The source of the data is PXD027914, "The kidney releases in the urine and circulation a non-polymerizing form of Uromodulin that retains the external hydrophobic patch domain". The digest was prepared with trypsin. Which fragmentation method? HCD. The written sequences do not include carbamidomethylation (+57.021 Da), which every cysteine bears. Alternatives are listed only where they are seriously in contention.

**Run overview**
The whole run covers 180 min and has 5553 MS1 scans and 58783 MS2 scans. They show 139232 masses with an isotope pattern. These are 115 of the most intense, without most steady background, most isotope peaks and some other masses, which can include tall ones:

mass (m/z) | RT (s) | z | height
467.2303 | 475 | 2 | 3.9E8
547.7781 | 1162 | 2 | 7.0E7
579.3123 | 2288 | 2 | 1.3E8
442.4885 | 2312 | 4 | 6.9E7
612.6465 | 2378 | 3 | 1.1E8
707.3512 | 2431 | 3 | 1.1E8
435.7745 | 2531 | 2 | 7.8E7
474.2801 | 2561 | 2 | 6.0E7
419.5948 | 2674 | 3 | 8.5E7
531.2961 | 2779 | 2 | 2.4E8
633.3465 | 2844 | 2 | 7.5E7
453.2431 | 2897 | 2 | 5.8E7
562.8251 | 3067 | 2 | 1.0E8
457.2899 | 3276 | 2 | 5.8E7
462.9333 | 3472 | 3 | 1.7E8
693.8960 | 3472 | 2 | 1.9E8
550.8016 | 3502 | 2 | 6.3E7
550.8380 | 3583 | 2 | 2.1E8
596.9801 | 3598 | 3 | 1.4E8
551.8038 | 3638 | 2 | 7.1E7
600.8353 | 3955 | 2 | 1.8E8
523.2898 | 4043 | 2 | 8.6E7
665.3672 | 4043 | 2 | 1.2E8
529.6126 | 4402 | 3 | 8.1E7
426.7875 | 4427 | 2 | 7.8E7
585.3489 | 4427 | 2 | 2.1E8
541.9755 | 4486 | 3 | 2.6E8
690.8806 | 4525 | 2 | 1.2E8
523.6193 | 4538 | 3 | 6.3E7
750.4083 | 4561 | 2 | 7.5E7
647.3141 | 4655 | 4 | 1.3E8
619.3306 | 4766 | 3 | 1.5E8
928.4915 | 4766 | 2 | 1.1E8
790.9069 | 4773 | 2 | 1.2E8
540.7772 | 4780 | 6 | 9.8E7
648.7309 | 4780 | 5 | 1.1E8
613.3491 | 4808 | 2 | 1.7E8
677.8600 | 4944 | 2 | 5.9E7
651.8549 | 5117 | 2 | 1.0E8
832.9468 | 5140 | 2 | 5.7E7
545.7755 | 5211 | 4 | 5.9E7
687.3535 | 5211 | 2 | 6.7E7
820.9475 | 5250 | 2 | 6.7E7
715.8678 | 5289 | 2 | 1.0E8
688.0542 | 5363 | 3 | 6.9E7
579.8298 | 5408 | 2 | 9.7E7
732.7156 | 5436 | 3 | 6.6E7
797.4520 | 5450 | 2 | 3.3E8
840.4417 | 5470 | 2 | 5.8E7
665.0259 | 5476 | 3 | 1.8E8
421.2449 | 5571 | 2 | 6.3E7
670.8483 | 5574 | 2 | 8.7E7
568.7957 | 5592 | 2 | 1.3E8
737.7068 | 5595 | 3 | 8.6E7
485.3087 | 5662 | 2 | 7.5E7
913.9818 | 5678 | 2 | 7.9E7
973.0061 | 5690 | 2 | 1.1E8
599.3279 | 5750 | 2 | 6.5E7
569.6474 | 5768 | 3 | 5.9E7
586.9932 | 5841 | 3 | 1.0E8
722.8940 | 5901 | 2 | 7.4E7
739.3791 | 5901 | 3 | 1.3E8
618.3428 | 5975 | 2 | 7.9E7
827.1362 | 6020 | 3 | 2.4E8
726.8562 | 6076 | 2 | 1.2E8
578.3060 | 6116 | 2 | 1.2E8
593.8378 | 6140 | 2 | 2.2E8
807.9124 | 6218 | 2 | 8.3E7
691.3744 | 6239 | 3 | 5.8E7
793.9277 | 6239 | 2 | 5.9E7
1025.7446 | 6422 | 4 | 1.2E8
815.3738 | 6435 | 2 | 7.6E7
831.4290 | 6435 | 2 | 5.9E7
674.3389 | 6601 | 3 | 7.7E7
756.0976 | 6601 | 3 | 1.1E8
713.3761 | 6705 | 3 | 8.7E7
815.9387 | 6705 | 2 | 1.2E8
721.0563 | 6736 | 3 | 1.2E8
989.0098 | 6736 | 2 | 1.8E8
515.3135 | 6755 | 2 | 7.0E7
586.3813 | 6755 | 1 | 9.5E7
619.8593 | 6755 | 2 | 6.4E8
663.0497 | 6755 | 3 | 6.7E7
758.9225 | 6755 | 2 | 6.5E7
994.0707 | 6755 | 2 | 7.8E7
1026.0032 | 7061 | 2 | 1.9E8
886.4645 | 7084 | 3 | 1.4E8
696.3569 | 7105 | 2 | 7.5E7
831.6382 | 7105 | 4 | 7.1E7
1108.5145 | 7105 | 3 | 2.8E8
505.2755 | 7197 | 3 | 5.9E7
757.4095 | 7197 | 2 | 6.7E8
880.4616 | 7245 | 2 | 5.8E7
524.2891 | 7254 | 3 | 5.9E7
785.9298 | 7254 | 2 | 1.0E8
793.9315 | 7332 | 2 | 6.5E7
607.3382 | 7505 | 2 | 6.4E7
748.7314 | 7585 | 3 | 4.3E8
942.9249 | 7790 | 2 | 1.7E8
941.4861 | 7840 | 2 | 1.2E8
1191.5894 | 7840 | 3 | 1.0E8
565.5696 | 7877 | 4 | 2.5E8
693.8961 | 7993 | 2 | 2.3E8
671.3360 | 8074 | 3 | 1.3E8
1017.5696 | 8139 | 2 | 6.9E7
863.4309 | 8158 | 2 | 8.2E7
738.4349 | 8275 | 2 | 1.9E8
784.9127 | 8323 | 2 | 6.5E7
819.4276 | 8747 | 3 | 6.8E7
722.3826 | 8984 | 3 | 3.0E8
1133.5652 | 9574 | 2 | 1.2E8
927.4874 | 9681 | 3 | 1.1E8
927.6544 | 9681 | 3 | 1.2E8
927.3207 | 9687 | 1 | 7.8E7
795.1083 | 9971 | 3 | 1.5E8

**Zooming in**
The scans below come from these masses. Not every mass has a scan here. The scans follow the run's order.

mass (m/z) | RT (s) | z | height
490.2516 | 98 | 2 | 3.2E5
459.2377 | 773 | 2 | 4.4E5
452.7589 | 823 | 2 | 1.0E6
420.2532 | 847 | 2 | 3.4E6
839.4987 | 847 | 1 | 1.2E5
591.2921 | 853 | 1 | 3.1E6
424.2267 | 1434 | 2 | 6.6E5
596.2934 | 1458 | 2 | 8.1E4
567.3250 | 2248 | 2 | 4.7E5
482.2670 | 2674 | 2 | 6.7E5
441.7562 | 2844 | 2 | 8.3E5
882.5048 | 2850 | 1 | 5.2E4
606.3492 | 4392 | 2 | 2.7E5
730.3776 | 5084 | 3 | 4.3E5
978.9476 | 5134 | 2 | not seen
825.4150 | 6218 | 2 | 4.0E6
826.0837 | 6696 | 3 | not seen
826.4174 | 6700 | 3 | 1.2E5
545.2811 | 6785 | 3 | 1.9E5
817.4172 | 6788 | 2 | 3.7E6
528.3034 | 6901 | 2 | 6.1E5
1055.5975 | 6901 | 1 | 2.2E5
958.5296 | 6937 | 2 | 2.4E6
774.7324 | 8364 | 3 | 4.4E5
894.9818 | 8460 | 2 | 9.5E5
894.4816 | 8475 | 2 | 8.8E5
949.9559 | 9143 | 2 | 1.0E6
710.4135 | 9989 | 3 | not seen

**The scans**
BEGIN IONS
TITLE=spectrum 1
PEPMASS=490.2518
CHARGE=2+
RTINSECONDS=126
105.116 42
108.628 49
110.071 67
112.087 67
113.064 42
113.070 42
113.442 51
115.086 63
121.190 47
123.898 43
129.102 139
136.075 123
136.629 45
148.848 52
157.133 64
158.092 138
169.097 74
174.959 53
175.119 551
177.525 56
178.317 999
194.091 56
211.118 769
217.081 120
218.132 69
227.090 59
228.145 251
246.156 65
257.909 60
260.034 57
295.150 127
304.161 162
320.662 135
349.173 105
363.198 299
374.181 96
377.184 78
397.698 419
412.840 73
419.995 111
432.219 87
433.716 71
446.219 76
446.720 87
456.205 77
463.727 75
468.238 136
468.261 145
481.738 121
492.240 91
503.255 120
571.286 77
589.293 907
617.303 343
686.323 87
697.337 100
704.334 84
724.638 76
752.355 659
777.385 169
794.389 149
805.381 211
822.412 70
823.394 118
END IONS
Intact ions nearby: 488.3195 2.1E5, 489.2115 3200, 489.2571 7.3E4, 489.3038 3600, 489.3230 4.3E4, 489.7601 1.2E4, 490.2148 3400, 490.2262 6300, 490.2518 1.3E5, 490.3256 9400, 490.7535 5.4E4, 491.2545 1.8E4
Candidate: ARYPESTR
Estimated confidence: near certain, 99%
Other possibilities: none close
Peak identities: immonium R-NH3 at 112.087 | immonium Y at 136.075 | y1-NH3 at 158.092 | y1 at 175.119 | b2-NH3 at 211.118 | int(ES) at 217.081 | b2 at 228.145 | y5^2+ at 295.150 | y3 at 363.198 | b3-NH3 at 374.181 | y7-NH3^2+ at 446.219 | prec-NH3^2+ at 481.738 | y4 at 492.240 | y5-H2O at 571.286 | y5 at 589.293 | b5 at 617.303 | b6-H2O at 686.323 | b6 at 704.334 | y6 at 752.355 | a7 at 777.385 | b7 at 805.381

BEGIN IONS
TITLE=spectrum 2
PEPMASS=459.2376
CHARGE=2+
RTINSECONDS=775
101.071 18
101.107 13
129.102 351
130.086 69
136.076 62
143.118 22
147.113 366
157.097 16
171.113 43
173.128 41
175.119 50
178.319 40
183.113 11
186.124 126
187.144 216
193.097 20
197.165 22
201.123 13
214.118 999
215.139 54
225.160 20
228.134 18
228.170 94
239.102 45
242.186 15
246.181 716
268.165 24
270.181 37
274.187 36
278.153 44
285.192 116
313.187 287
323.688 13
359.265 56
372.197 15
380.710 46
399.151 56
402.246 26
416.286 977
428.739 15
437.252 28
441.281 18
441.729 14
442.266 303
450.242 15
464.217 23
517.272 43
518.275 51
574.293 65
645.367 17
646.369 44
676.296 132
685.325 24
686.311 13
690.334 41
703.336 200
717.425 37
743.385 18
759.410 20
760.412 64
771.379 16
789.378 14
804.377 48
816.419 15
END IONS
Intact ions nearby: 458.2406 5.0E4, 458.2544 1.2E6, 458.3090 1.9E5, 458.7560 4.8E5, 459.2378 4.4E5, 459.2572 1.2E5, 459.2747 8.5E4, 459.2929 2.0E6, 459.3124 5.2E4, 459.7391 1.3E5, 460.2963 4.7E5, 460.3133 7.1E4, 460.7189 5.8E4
Candidate: ITEGDQVR
Estimated confidence: very likely, 85%
Other possibilities: something else (long shot, 15%)
Peak identities: immonium Q at 101.071 | y1 at 175.119 | a2 at 187.144 | b2 at 215.139 | y2 at 274.187 | y3 at 402.246 | y4 at 517.272 | y5 at 574.293 | y6-H2O at 685.325 | y6-NH3 at 686.311 | y6 at 703.336 | y7 at 804.377

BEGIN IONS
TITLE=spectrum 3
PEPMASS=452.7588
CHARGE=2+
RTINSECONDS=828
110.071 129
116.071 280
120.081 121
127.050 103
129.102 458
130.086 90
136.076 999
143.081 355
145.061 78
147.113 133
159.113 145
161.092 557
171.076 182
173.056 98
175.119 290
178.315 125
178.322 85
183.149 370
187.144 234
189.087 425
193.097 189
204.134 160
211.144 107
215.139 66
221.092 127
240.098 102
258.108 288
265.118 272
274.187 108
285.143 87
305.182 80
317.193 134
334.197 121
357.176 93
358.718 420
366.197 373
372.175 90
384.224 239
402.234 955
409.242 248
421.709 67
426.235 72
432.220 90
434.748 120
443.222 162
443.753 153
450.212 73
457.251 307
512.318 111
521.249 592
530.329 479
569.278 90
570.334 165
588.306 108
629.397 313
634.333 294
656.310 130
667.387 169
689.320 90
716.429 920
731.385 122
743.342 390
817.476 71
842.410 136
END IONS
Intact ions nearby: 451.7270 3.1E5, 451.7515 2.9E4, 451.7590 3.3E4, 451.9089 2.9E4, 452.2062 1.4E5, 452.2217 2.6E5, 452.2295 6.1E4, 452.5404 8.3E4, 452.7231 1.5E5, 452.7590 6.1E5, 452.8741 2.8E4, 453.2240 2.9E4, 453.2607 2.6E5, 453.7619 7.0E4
Candidate: STSVKPTGK
Estimated confidence: near certain, 99%
Other possibilities: none close
Peak identities: y1-H2O at 129.102 | y1-NH3 at 130.086 | y1 at 147.113 | a2 at 161.092 | b2-H2O at 171.076 | b2 at 189.087 | y2 at 204.134 | b3-H2O at 258.108 | y3 at 305.182 | b4-H2O at 357.176 | y7^2+ at 358.718 | y4-H2O at 384.224 | y4 at 402.234 | y8^2+ at 409.242 | prec-H2O^2+ at 443.753 | y5-H2O at 512.318 | y5 at 530.329 | y6 at 629.397 | y7 at 716.429 | y8 at 817.476

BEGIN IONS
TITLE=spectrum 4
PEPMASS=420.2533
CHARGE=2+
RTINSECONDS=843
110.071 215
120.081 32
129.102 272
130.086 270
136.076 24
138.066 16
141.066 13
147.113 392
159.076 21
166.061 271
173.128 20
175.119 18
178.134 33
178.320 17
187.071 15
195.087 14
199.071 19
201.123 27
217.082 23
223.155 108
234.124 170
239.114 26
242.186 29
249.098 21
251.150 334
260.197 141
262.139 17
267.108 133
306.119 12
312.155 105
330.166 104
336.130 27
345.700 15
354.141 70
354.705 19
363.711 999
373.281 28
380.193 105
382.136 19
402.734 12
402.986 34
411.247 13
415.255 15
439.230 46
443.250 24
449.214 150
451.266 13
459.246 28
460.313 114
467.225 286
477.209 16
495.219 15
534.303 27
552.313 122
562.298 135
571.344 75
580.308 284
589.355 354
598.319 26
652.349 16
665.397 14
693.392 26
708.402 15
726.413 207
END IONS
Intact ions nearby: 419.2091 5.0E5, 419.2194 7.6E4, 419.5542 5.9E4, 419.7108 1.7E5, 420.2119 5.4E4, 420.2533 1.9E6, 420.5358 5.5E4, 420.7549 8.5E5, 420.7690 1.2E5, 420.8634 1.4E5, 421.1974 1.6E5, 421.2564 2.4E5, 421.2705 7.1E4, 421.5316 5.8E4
Candidate: IHESLLK
Estimated confidence: near certain, 99%
Other possibilities: none close
Peak identities: immonium H at 110.071 | y1-H2O at 129.102 | y1-NH3 at 130.086 | y1 at 147.113 | int(SL-CO) at 173.128 | int(ES-H2O) at 199.071 | int(SL) at 201.123 | int(ES) at 217.082 | a2 at 223.155 | int(HE-CO) at 239.114 | y2-H2O at 242.186 | int(HE-H2O) at 249.098 | b2 at 251.150 | y2 at 260.197 | int(HE) at 267.108 | int(ESL-H2O) at 312.155 | int(ESL) at 330.166 | int(HES-H2O) at 336.130 | int(HES) at 354.141 | y6-H2O^2+ at 354.705 | y6^2+ at 363.711 | y3 at 373.281 | b3 at 380.193 | prec-H2O^2+ at 411.247 | a4 at 439.230 | int(ESLL) at 443.250 | b4-H2O at 449.214 | y4 at 460.313 | b4 at 467.225 | a5 at 552.313 | b5-H2O at 562.298 | y5-H2O at 571.344 | b5 at 580.308 | y5 at 589.355 | a6 at 665.397 | b6 at 693.392 | y6-H2O at 708.402 | y6 at 726.413

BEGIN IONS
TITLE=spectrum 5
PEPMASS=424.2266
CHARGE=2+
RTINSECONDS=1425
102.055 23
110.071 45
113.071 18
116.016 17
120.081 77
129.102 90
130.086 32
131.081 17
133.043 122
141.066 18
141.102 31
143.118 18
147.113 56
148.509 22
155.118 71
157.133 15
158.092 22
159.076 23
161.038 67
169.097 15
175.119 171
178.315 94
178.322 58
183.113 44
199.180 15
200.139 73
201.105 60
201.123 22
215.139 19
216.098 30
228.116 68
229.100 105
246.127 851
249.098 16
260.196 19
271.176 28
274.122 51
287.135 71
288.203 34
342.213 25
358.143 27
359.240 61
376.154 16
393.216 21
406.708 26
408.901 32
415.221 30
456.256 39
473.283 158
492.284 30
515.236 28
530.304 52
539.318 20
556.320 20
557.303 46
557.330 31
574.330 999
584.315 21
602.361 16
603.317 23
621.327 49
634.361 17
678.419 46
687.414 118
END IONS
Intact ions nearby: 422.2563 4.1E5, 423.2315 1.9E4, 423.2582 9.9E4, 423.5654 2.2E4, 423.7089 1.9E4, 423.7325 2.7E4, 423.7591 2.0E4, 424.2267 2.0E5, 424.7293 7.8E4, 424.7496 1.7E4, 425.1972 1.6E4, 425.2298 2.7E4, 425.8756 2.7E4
Candidate: CITNALR
Estimated confidence: very likely, 95%
Other possibilities: none close
Peak identities: a1 at 133.043 | y1-NH3 at 158.092 | y1 at 175.119 | int(IT) at 215.139 | int(TN) at 216.098 | a2 at 246.127 | y2-NH3 at 271.176 | b2 at 274.122 | int(TNA) at 287.135 | y2 at 288.203 | y3-NH3 at 342.213 | y3 at 359.240 | prec-H2O^2+ at 415.221 | y4-NH3 at 456.256 | y4 at 473.283 | y5-H2O at 556.320 | y5-NH3 at 557.303 | y5 at 574.330 | y6 at 687.414

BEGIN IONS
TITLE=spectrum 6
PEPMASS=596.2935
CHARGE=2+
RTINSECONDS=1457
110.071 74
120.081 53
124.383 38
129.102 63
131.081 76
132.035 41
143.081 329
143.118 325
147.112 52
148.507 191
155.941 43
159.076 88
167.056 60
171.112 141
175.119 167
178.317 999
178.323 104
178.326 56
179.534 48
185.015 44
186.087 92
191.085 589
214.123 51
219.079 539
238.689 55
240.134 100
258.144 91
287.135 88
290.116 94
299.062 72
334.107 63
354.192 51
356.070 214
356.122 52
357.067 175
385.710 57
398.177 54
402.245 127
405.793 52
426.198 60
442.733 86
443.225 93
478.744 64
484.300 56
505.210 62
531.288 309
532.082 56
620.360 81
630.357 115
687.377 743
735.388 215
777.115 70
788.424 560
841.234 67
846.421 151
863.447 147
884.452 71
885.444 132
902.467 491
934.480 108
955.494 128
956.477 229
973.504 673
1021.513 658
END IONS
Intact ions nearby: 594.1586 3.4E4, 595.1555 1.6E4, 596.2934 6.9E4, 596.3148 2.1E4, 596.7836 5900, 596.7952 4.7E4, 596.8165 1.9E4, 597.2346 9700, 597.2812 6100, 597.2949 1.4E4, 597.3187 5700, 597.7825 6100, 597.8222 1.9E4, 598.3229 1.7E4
Candidate: SMANTGVEVQR
Estimated confidence: near certain, 99%
Other possibilities: none close
Peak identities: int(TG-CO) at 131.081 | int(TG) at 159.076 | y1 at 175.119 | int(AN) at 186.087 | a2 at 191.085 | b2 at 219.079 | int(TGV-H2O) at 240.134 | int(TGV) at 258.144 | int(ANT) at 287.135 | b3 at 290.116 | y7-H2O^2+ at 385.710 | y3 at 402.245 | y8-H2O^2+ at 442.733 | y8-NH3^2+ at 443.225 | y9-NH3^2+ at 478.744 | b5 at 505.210 | y4 at 531.288 | y5 at 630.357 | y6 at 687.377 | y7 at 788.424 | y8-H2O at 884.452 | y8-NH3 at 885.444 | y8 at 902.467 | y9-H2O at 955.494 | y9-NH3 at 956.477 | y9 at 973.504

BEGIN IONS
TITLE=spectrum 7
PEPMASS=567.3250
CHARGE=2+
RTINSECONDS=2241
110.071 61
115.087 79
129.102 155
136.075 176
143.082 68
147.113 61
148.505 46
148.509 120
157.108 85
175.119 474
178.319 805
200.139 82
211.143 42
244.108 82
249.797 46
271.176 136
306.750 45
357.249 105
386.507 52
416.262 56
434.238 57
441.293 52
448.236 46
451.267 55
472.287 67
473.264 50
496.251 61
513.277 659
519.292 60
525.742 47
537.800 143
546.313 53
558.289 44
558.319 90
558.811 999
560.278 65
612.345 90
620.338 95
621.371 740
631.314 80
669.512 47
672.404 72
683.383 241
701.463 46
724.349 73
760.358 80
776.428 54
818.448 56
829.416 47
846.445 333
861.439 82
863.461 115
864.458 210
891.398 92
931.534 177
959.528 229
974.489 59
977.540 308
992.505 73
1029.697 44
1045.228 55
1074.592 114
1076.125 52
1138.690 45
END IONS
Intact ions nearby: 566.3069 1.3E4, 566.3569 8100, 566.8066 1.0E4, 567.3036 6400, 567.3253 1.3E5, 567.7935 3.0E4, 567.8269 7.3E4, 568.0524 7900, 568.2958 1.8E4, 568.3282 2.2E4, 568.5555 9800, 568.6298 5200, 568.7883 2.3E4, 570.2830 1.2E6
Candidate: RIQDVAYLR
Estimated confidence: near certain, 99%
Other possibilities: none close
Peak identities: immonium Y at 136.075 | y1-H2O at 157.108 | y1 at 175.119 | y2-NH3 at 271.176 | y3-NH3 at 434.238 | y3 at 451.267 | b4-NH3 at 496.251 | b4 at 513.277 | prec-H2O^2+ at 558.319 | prec-NH3^2+ at 558.811 | b5 at 612.345 | y5 at 621.371 | b6 at 683.383 | a7 at 818.448 | b7-NH3 at 829.416 | b7 at 846.445 | y7 at 864.458 | a8 at 931.534 | b8 at 959.528 | y8 at 977.540

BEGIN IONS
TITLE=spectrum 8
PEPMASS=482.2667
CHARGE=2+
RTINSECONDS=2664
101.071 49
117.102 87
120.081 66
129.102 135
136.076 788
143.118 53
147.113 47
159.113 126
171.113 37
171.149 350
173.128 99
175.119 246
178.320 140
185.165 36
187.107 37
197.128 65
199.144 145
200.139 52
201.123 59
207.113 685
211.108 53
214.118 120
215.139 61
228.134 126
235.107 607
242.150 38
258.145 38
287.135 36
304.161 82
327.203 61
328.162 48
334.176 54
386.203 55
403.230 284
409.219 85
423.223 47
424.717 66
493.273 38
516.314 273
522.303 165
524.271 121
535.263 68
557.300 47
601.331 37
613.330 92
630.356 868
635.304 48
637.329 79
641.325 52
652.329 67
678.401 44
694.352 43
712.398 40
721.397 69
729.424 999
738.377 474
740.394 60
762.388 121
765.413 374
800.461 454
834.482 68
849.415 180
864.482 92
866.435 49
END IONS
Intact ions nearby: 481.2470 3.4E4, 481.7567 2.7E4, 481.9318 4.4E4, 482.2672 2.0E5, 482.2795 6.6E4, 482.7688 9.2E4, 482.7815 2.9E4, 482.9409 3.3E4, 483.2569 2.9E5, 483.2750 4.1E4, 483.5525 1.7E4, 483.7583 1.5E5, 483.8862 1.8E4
Candidate: YAVNIVER
Estimated confidence: near certain, 99%
Other possibilities: none close
Peak identities: immonium Y at 136.076 | int(AV-CO) at 143.118 | int(AV) at 171.113 | y1 at 175.119 | a2 at 207.113 | int(VN) at 214.118 | b2 at 235.107 | y2-NH3 at 287.135 | y2 at 304.161 | int(VNI) at 327.203 | b3 at 334.176 | y3-NH3 at 386.203 | y3 at 403.230 | y4 at 516.314 | y5-NH3 at 613.330 | y5 at 630.356 | y6-NH3 at 712.398 | y6 at 729.424 | y7 at 800.461
Further peaks fit a co-eluting peptide: VQTDLSFR, 2+, precursor 483.26. Ions: b2 at 228.134 | y3 at 409.219 | y4 at 522.303 | y5 at 637.329 | y6 at 738.377 | y7 at 866.435

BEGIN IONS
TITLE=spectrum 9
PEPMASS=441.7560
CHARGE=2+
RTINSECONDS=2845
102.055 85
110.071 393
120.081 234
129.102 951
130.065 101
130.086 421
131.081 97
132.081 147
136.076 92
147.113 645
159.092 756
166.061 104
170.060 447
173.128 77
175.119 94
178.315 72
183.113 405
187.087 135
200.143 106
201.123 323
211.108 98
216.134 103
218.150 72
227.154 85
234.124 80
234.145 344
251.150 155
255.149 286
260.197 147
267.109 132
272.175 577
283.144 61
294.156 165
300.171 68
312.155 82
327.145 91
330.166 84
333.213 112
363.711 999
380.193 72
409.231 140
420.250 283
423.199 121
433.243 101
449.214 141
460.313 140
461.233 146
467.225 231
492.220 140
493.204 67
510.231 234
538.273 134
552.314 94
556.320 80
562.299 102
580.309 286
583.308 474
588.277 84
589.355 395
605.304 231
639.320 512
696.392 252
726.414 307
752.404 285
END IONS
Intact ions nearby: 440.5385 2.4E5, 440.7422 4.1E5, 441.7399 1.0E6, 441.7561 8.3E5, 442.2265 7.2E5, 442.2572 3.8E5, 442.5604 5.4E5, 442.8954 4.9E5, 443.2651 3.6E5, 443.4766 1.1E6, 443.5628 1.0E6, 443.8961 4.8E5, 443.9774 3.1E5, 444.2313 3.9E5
Relative to scan 4, this peptide measures about 43.01 Da heavier. Shared peaks include scan 4's y1, y2, y4, y5, y6 and y6^2+. Moved by the same mass: scan 4's b2 to 294.156, b3 to 423.199, b4 to 510.231.
Candidate: [Carbamyl]-IHESLLK
Estimated confidence: very likely, 90%
Other possibilities: none close
Peak identities: immonium E at 102.055 | immonium H at 110.071 | a1 at 129.102 | y1-NH3 at 130.086 | y1 at 147.113 | y2 at 260.197 | b2 at 294.156 | int(ESL-H2O) at 312.155 | int(ESL) at 330.166 | y6^2+ at 363.711 | b3 at 423.199 | prec-NH3^2+ at 433.243 | y4 at 460.313 | int(HESL) at 467.225 | b4-H2O at 492.220 | b4 at 510.231 | y5 at 589.355 | b5-H2O at 605.304 | y6 at 726.414

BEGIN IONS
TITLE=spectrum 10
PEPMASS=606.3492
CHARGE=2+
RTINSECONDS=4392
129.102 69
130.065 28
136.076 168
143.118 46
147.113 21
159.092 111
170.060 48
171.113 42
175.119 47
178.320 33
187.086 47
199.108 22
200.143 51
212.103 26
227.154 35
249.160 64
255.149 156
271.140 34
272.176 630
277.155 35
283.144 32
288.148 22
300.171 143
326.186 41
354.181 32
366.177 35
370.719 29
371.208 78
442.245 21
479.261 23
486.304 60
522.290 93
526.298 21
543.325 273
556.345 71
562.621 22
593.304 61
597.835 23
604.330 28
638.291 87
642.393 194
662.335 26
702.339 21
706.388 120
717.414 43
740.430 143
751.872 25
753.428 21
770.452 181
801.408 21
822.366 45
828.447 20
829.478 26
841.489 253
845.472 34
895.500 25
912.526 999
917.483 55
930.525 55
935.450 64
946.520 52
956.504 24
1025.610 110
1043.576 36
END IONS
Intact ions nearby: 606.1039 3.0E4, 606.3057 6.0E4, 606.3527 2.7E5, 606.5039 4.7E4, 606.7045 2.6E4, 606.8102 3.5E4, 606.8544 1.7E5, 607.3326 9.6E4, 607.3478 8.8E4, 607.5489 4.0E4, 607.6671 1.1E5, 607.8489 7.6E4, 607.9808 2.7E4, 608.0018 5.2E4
Candidate: WIAAQVGPTLR
Estimated confidence: near certain, 99%
Other possibilities: none close
Peak identities: immonium W at 159.092 | int(PT-CO) at 171.113 | y1 at 175.119 | int(PT) at 199.108 | int(AAQ) at 271.140 | a2 at 272.176 | b2 at 300.171 | b3 at 371.208 | b4 at 442.245 | y4 at 486.304 | y5-NH3 at 526.298 | y5 at 543.325 | prec-NH3^2+ at 597.835 | y6 at 642.393 | y7-NH3 at 753.428 | y7 at 770.452 | y8 at 841.489 | y9-NH3 at 895.500 | y9 at 912.526 | y10 at 1025.610
Further peaks fit a co-eluting peptide: AALHAELPNYPSPQALK, 3+, precursor 607.33. Ions: y1 at 147.113 | y5 at 556.345 | b6 at 593.304 | b7 at 706.388 | y7 at 740.430 | b9 at 917.483

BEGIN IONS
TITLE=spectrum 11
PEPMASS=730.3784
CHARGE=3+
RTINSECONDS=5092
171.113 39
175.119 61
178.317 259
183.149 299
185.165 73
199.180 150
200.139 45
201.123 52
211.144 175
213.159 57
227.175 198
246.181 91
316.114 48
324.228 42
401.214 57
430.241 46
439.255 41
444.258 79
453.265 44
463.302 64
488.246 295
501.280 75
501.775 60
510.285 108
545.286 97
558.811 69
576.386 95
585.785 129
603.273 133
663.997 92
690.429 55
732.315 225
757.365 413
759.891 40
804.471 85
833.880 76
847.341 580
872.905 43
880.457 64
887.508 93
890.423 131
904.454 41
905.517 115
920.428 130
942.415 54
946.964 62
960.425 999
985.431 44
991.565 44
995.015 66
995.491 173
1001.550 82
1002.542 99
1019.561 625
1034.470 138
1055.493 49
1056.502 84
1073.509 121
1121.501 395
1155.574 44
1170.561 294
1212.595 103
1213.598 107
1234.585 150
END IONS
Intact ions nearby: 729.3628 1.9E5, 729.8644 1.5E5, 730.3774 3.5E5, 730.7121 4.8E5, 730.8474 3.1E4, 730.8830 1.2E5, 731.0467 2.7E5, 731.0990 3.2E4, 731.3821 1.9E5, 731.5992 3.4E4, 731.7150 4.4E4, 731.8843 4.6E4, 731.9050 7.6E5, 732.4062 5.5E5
Candidate: VLIHINNTNPILDEDSPER
Estimated confidence: near certain, 99%
Other possibilities: none close
Peak identities: y1 at 175.119 | int(PI-CO) at 183.149 | a2 at 185.165 | int(LI-CO) at 199.180 | int(PI) at 211.144 | b2 at 213.159 | int(LI) at 227.175 | int(PIL) at 324.228 | y3 at 401.214 | int(PILD) at 439.255 | b8-H2O^2+ at 444.258 | b8^2+ at 453.265 | b4 at 463.302 | y4 at 488.246 | b9-H2O^2+ at 501.280 | b9-NH3^2+ at 501.775 | b9^2+ at 510.285 | b10^2+ at 558.811 | b5 at 576.386 | y10^2+ at 585.785 | y5 at 603.273 | b6 at 690.429 | y6 at 732.315 | b7 at 804.471 | y7 at 847.341 | b8-H2O at 887.508 | b8 at 905.517 | y8-H2O at 942.415 | y8 at 960.425 | a9 at 991.565 | b9-H2O at 1001.550 | b9-NH3 at 1002.542 | b9 at 1019.561 | y9-H2O at 1055.493 | y9 at 1073.509 | y10 at 1170.561

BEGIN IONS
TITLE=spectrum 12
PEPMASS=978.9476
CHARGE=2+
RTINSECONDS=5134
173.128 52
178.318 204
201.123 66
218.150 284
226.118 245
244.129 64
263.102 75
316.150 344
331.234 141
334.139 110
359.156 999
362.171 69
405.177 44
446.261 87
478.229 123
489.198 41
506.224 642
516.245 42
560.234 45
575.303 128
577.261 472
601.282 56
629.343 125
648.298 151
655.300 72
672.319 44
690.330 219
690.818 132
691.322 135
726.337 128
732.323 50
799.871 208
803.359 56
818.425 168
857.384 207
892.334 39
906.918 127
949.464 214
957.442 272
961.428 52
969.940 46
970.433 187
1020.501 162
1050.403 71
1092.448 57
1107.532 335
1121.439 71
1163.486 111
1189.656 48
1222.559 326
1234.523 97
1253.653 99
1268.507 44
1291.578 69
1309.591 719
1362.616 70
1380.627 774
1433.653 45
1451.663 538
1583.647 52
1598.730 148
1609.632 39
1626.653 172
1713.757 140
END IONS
Candidate: [Carbamyl]-TVDFAASDSAMKDEDIAK
Estimated confidence: very likely, 90%
Other possibilities: none close
Peak identities: y2-NH3 at 201.123 | y2 at 218.150 | b2-H2O at 226.118 | b2 at 244.129 | int(DF) at 263.102 | y3 at 331.234 | int(DFA) at 334.139 | b3 at 359.156 | int(VDF) at 362.171 | int(DFAA) at 405.177 | y4 at 446.261 | a4 at 478.229 | b4 at 506.224 | y5 at 575.303 | b5 at 577.261 | b6 at 648.298 | y12^2+ at 655.300 | y6-H2O at 672.319 | y6 at 690.330 | y13^2+ at 690.818 | y13^2+ 13C at 691.322 | y14^2+ at 726.337 | y15^2+ at 799.871 | y7 at 818.425 | y16^2+ at 857.384 | y17^2+ at 906.918 | y8 at 949.464 | prec-H2O^2+ at 969.940 | prec-NH3^2+ at 970.433 | y9 at 1020.501 | y10 at 1107.532 | y11 at 1222.559 | y12-H2O at 1291.578 | y12 at 1309.591 | y13-H2O at 1362.616 | y13 at 1380.627 | y14-H2O at 1433.653 | y14 at 1451.663 | y15 at 1598.730 | b15-NH3 at 1609.632 | b15 at 1626.653 | y16 at 1713.757

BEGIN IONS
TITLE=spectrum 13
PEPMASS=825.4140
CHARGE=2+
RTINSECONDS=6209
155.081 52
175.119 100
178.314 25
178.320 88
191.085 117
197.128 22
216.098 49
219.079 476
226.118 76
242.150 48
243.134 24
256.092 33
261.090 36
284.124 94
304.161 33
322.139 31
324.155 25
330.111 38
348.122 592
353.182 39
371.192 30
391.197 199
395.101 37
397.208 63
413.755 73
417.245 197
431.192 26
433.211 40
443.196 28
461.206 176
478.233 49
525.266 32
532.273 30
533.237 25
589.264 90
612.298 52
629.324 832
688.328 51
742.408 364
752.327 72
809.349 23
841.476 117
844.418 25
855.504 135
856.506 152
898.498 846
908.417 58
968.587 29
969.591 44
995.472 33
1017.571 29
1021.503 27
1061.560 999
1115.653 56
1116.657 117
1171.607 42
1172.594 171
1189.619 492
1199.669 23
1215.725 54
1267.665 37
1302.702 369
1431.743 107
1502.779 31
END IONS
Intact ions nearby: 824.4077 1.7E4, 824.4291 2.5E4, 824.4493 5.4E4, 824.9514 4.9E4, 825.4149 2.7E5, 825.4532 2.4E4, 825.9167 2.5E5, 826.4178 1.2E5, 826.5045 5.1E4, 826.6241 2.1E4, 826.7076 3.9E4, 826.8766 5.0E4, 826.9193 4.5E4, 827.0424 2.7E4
Candidate: M[Oxidation]AELQYGVIPDLER
Estimated confidence: near certain, 99%
Other possibilities: none close
Peak identities: b2-CH4SO at 155.081 | y1 at 175.119 | a2 at 191.085 | b2 at 219.079 | int(LQ) at 242.150 | int(EL) at 243.134 | b3-CH4SO at 284.124 | y2 at 304.161 | b3-H2O at 330.111 | b3 at 348.122 | int(ELQ-H2O) at 353.182 | int(ELQ) at 371.192 | b4-CH4SO at 397.208 | y3 at 417.245 | a4 at 433.211 | b4-H2O at 443.196 | b4 at 461.206 | b5-CH4SO at 525.266 | y4 at 532.273 | b5 at 589.264 | y5-NH3 at 612.298 | y5 at 629.324 | b6-CH4SO at 688.328 | y6 at 742.408 | b6 at 752.327 | b7 at 809.349 | y7 at 841.476 | b8-CH4SO at 844.418 | y8 at 898.498 | b8 at 908.417 | b9 at 1021.503 | y9 at 1061.560 | y10-H2O at 1171.607 | y10-NH3 at 1172.594 | y10 at 1189.619 | y11 at 1302.702 | y12 at 1431.743 | y13 at 1502.779

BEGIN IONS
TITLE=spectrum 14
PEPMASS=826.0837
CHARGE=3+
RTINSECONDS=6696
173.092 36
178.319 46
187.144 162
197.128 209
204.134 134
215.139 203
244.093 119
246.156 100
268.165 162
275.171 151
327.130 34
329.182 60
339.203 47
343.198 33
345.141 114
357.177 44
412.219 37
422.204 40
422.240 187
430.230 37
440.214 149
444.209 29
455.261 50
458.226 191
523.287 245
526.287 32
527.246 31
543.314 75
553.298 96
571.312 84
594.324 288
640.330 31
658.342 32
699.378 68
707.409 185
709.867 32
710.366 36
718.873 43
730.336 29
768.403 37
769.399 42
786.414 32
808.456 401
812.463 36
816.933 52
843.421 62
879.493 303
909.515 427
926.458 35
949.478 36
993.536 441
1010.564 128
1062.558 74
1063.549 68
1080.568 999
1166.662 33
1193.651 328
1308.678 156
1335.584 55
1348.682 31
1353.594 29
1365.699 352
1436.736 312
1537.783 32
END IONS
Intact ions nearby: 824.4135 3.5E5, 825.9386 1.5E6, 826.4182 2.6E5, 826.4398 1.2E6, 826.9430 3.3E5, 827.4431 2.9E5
Candidate: VYHSVSLYDDSSLTPLQIPDAR
Estimated confidence: very likely, 90%
Other possibilities: none close
Peak identities: y2 at 246.156 | int(PLQ) at 339.203 | y8^2+ at 455.261 | y6 at 699.378 | b7-H2O at 768.403 | b7 at 786.414 | y7 at 812.463 | y8 at 909.515 | b8 at 949.478 | y9-NH3 at 993.536 | y9 at 1010.564 | y11-NH3 at 1193.651 | b12-H2O at 1335.584 | b12 at 1353.594

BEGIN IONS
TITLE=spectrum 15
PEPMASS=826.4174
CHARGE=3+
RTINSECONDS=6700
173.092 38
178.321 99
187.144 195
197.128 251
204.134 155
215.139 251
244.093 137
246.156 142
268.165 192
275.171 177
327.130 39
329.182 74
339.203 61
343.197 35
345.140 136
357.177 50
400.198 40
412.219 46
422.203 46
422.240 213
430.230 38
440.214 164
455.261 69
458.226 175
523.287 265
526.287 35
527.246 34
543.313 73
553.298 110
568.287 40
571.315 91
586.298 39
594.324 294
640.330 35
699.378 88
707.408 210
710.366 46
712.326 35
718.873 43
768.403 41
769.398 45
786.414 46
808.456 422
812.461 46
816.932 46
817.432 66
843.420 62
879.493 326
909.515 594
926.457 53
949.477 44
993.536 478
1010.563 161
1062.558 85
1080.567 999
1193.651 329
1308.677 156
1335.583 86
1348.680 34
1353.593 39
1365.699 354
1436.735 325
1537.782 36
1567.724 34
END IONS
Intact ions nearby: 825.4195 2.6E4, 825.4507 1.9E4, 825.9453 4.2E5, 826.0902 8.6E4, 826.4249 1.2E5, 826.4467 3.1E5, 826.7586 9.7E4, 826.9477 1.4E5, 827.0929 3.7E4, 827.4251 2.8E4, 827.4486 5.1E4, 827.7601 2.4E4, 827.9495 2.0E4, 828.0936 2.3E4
Candidate: VYHSVSLYDDSSLTPLQIPDAR picked at isotope +1
Estimated confidence: near certain, 99%
Other possibilities: none close
Peak identities: y2 at 246.156 | int(PLQ) at 339.203 | b3 at 400.198 | y8^2+ at 455.261 | b5-H2O at 568.287 | y5 at 571.315 | b5 at 586.298 | y6 at 699.378 | b7-H2O at 768.403 | b7 at 786.414 | y7 at 812.461 | y8 at 909.515 | b8 at 949.477 | y9-NH3 at 993.536 | y9 at 1010.563 | y11-NH3 at 1193.651 | b12-H2O at 1335.583 | b12 at 1353.593 | b14 at 1567.724

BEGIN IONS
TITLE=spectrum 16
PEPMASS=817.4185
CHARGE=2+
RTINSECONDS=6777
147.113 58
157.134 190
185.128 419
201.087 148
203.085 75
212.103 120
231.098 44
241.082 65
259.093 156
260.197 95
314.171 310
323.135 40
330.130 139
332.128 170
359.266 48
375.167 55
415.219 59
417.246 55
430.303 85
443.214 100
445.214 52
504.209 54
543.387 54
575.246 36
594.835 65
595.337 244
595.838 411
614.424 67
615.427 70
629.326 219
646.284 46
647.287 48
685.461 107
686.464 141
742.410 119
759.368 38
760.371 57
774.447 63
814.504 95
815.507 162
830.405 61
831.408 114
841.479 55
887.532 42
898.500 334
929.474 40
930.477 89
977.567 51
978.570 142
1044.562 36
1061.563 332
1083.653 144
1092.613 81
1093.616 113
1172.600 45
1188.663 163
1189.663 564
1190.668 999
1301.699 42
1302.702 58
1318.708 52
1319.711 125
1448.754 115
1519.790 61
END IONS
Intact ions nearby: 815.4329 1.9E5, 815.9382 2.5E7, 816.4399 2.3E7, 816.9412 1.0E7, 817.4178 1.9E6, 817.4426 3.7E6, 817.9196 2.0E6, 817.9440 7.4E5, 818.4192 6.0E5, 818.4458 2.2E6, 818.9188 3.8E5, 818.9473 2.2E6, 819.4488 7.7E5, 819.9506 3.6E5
Relative to scan 13, the neutral mass is about 15.99 Da lighter. Recurring here: scan 13's y3, y5, y6, y7, y8, y9 and y11. Shifted by that mass: that scan's b2 to 203.085, b3 to 332.128, b4 to 445.214.
Candidate: MAELQYGVIPDLER
Estimated confidence: near certain, 99%
Other possibilities: none close
Peak identities: b2 at 203.085 | b3 at 332.128 | y3 at 417.246 | b4 at 445.214 | y5 at 629.326 | y6 at 742.410 | y7 at 841.479 | y8 at 898.500 | y9 at 1061.563 | y10-NH3 at 1172.600 | y11 at 1302.702

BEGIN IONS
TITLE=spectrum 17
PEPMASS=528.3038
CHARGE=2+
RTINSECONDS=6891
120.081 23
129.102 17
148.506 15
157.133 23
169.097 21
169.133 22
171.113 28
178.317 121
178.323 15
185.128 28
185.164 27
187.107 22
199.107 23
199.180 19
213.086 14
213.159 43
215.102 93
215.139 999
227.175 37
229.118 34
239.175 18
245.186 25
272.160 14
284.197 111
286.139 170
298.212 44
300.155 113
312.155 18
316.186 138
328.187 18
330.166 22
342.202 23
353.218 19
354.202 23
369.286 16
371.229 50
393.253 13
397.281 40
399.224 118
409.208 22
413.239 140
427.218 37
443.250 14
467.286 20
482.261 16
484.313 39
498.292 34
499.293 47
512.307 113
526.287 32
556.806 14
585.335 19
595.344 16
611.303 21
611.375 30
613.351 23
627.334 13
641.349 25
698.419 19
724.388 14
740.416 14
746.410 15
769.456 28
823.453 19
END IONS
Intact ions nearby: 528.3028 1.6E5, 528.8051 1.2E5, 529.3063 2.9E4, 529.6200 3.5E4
Candidate: VDALLVETPV
Estimated confidence: near certain, 99%
Other possibilities: none close
Peak identities: int(AL-CO) at 157.133 | int(TP-CO) at 171.113 | int(AL) at 185.128 | int(LV-CO) at 185.164 | a2 at 187.107 | int(TP) at 199.107 | int(LL-CO) at 199.180 | int(LV) at 213.159 | b2 at 215.102 | y2 at 215.139 | int(LL) at 227.175 | int(VE) at 229.118 | b3 at 286.139 | int(ALL) at 298.212 | int(DAL) at 300.155 | int(VET-H2O) at 312.155 | y3 at 316.186 | int(VET) at 330.166 | int(LVE) at 342.202 | a4 at 371.229 | int(ALLV) at 397.281 | b4 at 399.224 | int(DALL) at 413.239 | y4-H2O at 427.218 | int(LVET) at 443.250 | a5 at 484.313 | b5 at 512.307 | y5-H2O at 526.287 | b6 at 611.375 | b7 at 740.416 | b8-H2O at 823.453

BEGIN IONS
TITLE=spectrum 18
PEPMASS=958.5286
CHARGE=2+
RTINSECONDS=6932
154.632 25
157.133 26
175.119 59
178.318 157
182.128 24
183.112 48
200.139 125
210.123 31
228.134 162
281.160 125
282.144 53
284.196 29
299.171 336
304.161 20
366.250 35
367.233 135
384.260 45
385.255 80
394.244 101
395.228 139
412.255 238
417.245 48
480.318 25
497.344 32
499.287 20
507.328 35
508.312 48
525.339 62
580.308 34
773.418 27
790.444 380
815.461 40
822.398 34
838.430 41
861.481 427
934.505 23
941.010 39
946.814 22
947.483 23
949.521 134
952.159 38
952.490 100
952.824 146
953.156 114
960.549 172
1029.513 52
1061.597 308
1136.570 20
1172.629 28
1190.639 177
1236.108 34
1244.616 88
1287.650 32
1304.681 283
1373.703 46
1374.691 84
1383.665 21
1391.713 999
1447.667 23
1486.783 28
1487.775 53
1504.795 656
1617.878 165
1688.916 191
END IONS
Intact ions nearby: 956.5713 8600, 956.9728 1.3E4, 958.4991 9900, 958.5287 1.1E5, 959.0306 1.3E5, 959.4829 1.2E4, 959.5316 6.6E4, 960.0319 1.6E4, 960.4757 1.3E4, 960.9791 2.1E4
Candidate: QVAIISNETVAPLYLER
Estimated confidence: near certain, 99%
Other possibilities: none close
Peak identities: y1 at 175.119 | a2 at 200.139 | b2-H2O at 210.123 | b2 at 228.134 | b3-H2O at 281.160 | b3-NH3 at 282.144 | int(VAI) at 284.196 | b3 at 299.171 | y2 at 304.161 | a4 at 384.260 | b4-H2O at 394.244 | b4-NH3 at 395.228 | b4 at 412.255 | y3 at 417.245 | a5 at 497.344 | b5-H2O at 507.328 | b5-NH3 at 508.312 | b5 at 525.339 | y4 at 580.308 | y6-NH3 at 773.418 | y6 at 790.444 | b8-NH3 at 838.430 | y7 at 861.481 | prec-H2O^2+ at 949.521 | y8 at 960.549 | y9 at 1061.597 | y10-H2O at 1172.629 | y10 at 1190.639 | y11-NH3 at 1287.650 | y11 at 1304.681 | y12-H2O at 1373.703 | y12-NH3 at 1374.691 | y12 at 1391.713 | y13-H2O at 1486.783 | y13-NH3 at 1487.775 | y13 at 1504.795 | y14 at 1617.878 | y15 at 1688.916

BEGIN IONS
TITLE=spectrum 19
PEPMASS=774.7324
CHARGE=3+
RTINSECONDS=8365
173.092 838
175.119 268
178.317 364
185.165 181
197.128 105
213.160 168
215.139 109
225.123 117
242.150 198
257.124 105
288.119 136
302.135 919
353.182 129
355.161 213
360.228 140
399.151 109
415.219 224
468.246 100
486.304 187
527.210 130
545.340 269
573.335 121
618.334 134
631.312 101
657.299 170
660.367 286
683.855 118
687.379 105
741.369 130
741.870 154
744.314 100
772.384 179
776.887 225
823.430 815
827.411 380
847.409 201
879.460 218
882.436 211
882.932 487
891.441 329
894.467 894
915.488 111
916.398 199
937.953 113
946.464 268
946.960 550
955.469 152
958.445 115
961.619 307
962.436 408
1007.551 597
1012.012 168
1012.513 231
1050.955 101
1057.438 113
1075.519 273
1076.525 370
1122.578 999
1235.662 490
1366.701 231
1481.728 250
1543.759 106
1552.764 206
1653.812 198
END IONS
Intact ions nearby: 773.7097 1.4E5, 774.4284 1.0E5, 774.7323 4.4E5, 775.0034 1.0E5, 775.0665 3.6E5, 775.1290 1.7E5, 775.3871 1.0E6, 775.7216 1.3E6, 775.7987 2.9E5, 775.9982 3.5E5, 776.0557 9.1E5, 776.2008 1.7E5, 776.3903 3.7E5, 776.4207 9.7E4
Candidate: VIFISGYPQEILDCNSPITR
Estimated confidence: very likely, 90%
Other possibilities: none close
Peak identities: y1 at 175.119 | a2 at 185.165 | b2 at 213.160 | b3 at 360.228 | y4 at 486.304 | y5 at 573.335 | y6 at 687.379 | y7 at 847.409 | y8 at 962.436 | y9 at 1075.519
Further peaks fit a co-eluting peptide: TAELQQTADMLDLAYDELKR, 3+, precursor 775.39. Ions: b2 at 173.092 | b3 at 302.135 | b4 at 415.219 | y4 at 545.340 | y5 at 660.367 | b7 at 772.384 | y6 at 823.430 | y7 at 894.467 | b9 at 958.445 | y8 at 1007.551 | y9 at 1122.578 | y10 at 1235.662 | y11 at 1366.701 | y12 at 1481.728 | y13 at 1552.764 | y14 at 1653.812

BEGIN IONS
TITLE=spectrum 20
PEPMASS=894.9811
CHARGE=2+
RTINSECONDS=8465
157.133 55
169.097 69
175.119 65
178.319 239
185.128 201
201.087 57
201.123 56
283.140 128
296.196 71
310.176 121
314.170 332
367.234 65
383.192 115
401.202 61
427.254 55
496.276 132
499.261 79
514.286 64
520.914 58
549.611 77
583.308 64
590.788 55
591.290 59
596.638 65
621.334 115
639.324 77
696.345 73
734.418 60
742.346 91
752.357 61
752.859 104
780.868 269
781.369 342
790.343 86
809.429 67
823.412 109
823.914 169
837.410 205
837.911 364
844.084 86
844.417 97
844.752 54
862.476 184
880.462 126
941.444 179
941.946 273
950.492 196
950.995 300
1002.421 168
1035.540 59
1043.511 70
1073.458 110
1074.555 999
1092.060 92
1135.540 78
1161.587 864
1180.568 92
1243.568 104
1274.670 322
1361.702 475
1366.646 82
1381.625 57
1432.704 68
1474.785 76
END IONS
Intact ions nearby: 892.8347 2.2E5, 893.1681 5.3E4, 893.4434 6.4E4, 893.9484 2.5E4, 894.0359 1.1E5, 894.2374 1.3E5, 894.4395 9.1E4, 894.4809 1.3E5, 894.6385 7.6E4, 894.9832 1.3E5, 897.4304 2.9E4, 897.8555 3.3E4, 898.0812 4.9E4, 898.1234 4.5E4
Candidate: LAELSLSPDQLGFLER picked at isotope +1
Estimated confidence: near certain, 99%
Other possibilities: none close
Peak identities: a2 at 157.133 | y1 at 175.119 | b2 at 185.128 | int(AE) at 201.087 | int(LS) at 201.123 | b3 at 314.170 | int(AELS) at 401.202 | b4 at 427.254 | b5-H2O at 496.276 | b5 at 514.286 | y5 at 621.334 | y6 at 734.418 | y7 at 862.476 | y9 at 1074.555 | y10 at 1161.587 | y11 at 1274.670 | y12 at 1361.702 | y13 at 1474.785

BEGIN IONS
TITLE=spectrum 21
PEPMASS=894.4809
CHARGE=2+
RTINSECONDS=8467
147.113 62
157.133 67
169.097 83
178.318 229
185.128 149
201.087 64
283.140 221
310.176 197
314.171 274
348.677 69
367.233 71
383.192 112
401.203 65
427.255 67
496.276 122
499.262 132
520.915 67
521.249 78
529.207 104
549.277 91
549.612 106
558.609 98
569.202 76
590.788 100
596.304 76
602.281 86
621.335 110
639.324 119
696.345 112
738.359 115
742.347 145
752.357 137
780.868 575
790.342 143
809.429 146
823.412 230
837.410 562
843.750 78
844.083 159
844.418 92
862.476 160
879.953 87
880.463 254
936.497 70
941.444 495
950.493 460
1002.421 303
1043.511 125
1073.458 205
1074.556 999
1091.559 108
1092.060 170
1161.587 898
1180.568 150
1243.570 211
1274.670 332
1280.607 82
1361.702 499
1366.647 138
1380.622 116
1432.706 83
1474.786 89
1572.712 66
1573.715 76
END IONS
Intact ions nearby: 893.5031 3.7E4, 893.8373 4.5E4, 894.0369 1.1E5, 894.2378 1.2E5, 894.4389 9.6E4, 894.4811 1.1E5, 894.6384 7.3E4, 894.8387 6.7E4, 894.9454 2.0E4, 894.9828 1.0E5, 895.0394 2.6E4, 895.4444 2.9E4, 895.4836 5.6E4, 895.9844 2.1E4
Candidate: LAELSLSPDQLGFLER
Estimated confidence: near certain, 99%
Other possibilities: none close
Peak identities: a2 at 157.133 | b2 at 185.128 | b3 at 314.171 | int(AELS) at 401.203 | b4 at 427.255 | b5-H2O at 496.276 | y5 at 621.335 | y7 at 862.476 | y9 at 1074.556 | y10 at 1161.587 | y11 at 1274.670 | y12 at 1361.702 | y13 at 1474.786
Further peaks fit a co-eluting peptide: NRLDQDTSIHWHGIILPANMDGVPGLSFHGIAPDGMYEYK, 5+, precursor 893.84. Ions: y1 at 147.113 | y2 at 310.176 | b4 at 499.262 | y4 at 602.281 | b6 at 742.347 | y6 at 790.342 | y8 at 1002.421 | b9 at 1043.511 | y9 at 1073.458 | b10 at 1180.568 | y11 at 1243.570 | b11 at 1366.647 | y12 at 1380.622

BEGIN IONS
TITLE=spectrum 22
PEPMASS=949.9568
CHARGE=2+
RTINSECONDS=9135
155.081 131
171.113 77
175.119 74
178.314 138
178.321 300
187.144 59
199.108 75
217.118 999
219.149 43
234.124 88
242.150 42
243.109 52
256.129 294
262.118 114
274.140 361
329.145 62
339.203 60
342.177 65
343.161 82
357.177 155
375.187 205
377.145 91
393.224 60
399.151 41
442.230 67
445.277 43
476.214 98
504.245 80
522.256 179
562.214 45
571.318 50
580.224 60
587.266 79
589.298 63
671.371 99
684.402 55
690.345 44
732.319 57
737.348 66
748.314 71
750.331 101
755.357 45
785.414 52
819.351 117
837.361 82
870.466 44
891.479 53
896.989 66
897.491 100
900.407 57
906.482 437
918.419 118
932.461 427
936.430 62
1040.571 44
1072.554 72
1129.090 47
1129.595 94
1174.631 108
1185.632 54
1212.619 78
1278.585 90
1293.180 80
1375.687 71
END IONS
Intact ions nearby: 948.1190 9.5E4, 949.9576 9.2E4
Candidate: AVADTEYSVLNDVFTGPT
Estimated confidence: near certain, 99%
Other possibilities: none close
Peak identities: int(GP) at 155.081 | b2 at 171.113 | y2-H2O at 199.108 | y2 at 217.118 | b3 at 242.150 | y3-H2O at 256.129 | y3 at 274.140 | int(NDV) at 329.145 | int(LND) at 343.161 | b4 at 357.177 | y4 at 375.187 | int(VLND) at 442.230 | int(NDVF) at 476.214 | y5-H2O at 504.245 | y5 at 522.256 | b6 at 587.266 | b7-H2O at 732.319 | b7 at 750.331 | b8-H2O at 819.351 | b8 at 837.361 | b9-H2O at 918.419 | b9 at 936.430 | b12 at 1278.585

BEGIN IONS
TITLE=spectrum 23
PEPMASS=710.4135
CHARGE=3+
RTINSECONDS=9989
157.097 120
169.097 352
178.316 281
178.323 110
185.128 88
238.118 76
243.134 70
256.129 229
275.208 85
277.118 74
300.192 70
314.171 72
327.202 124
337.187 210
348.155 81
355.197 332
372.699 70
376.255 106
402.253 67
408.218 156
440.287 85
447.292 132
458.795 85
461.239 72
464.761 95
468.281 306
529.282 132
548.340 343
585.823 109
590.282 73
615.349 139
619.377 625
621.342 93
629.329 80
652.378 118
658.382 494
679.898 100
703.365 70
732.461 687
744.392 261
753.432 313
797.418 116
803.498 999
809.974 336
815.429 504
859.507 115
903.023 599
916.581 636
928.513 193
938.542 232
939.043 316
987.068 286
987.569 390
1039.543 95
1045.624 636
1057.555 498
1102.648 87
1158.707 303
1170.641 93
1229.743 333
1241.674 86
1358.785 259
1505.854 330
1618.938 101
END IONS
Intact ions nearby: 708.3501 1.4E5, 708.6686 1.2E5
Candidate: GVPASVIFEALELALATATKK
Estimated confidence: near certain, 99%
Other possibilities: none close
Peak identities: b2 at 157.097 | int(PA) at 169.097 | int(AL) at 185.128 | int(PAS-H2O) at 238.118 | int(LE) at 243.134 | int(PAS) at 256.129 | y2 at 275.208 | int(FE) at 277.118 | int(SVI) at 300.192 | int(EAL) at 314.171 | int(FEA) at 348.155 | int(VPAS) at 355.197 | y3 at 376.255 | y8^2+ at 402.253 | y4 at 447.292 | y9^2+ at 458.795 | int(IFEA) at 461.239 | int(PASVI) at 468.281 | y5 at 548.340 | int(PASVIF) at 615.349 | y6 at 619.377 | y19^3+ at 658.382 | y13^2+ at 679.898 | y7 at 732.461 | y14^2+ at 753.432 | y8 at 803.498 | y15^2+ at 809.974 | y16^2+ at 859.507 | y17^2+ at 903.023 | y9 at 916.581 | y18^2+ at 938.542 | y18^2+ 13C at 939.043 | y19^2+ at 987.068 | y19^2+ 13C at 987.569 | y10 at 1045.624 | y11 at 1158.707 | y12 at 1229.743 | y13 at 1358.785 | y14 at 1505.854 | y15 at 1618.938

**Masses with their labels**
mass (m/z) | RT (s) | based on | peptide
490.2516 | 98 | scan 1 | ARYPESTR
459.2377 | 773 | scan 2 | ITEGDQVR
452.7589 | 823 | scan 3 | STSVKPTGK
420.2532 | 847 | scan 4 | IHESLLK
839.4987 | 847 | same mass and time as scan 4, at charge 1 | IHESLLK
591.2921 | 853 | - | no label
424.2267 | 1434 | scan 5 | CITNALR
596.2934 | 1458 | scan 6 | SMANTGVEVQR
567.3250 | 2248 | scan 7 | RIQDVAYLR
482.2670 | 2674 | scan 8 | YAVNIVER
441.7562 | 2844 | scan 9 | [Carbamyl]-IHESLLK
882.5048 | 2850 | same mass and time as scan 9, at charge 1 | [Carbamyl]-IHESLLK
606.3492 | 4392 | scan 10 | WIAAQVGPTLR
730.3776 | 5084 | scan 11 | VLIHINNTNPILDEDSPER
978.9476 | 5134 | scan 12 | [Carbamyl]-TVDFAASDSAMKDEDIAK
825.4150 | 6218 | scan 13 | M[Oxidation]AELQYGVIPDLER
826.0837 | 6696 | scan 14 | VYHSVSLYDDSSLTPLQIPDAR
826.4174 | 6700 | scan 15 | VYHSVSLYDDSSLTPLQIPDAR picked at isotope +1
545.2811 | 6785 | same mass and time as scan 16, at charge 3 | MAELQYGVIPDLER
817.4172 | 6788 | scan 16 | MAELQYGVIPDLER
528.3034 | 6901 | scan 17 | VDALLVETPV
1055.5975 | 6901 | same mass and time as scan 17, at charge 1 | VDALLVETPV
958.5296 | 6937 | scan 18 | QVAIISNETVAPLYLER
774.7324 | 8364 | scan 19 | VIFISGYPQEILDCNSPITR
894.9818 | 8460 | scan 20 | LAELSLSPDQLGFLER picked at isotope +1
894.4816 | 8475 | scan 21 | LAELSLSPDQLGFLER
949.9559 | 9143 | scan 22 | AVADTEYSVLNDVFTGPT
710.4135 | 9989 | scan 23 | GVPASVIFEALELALATATKK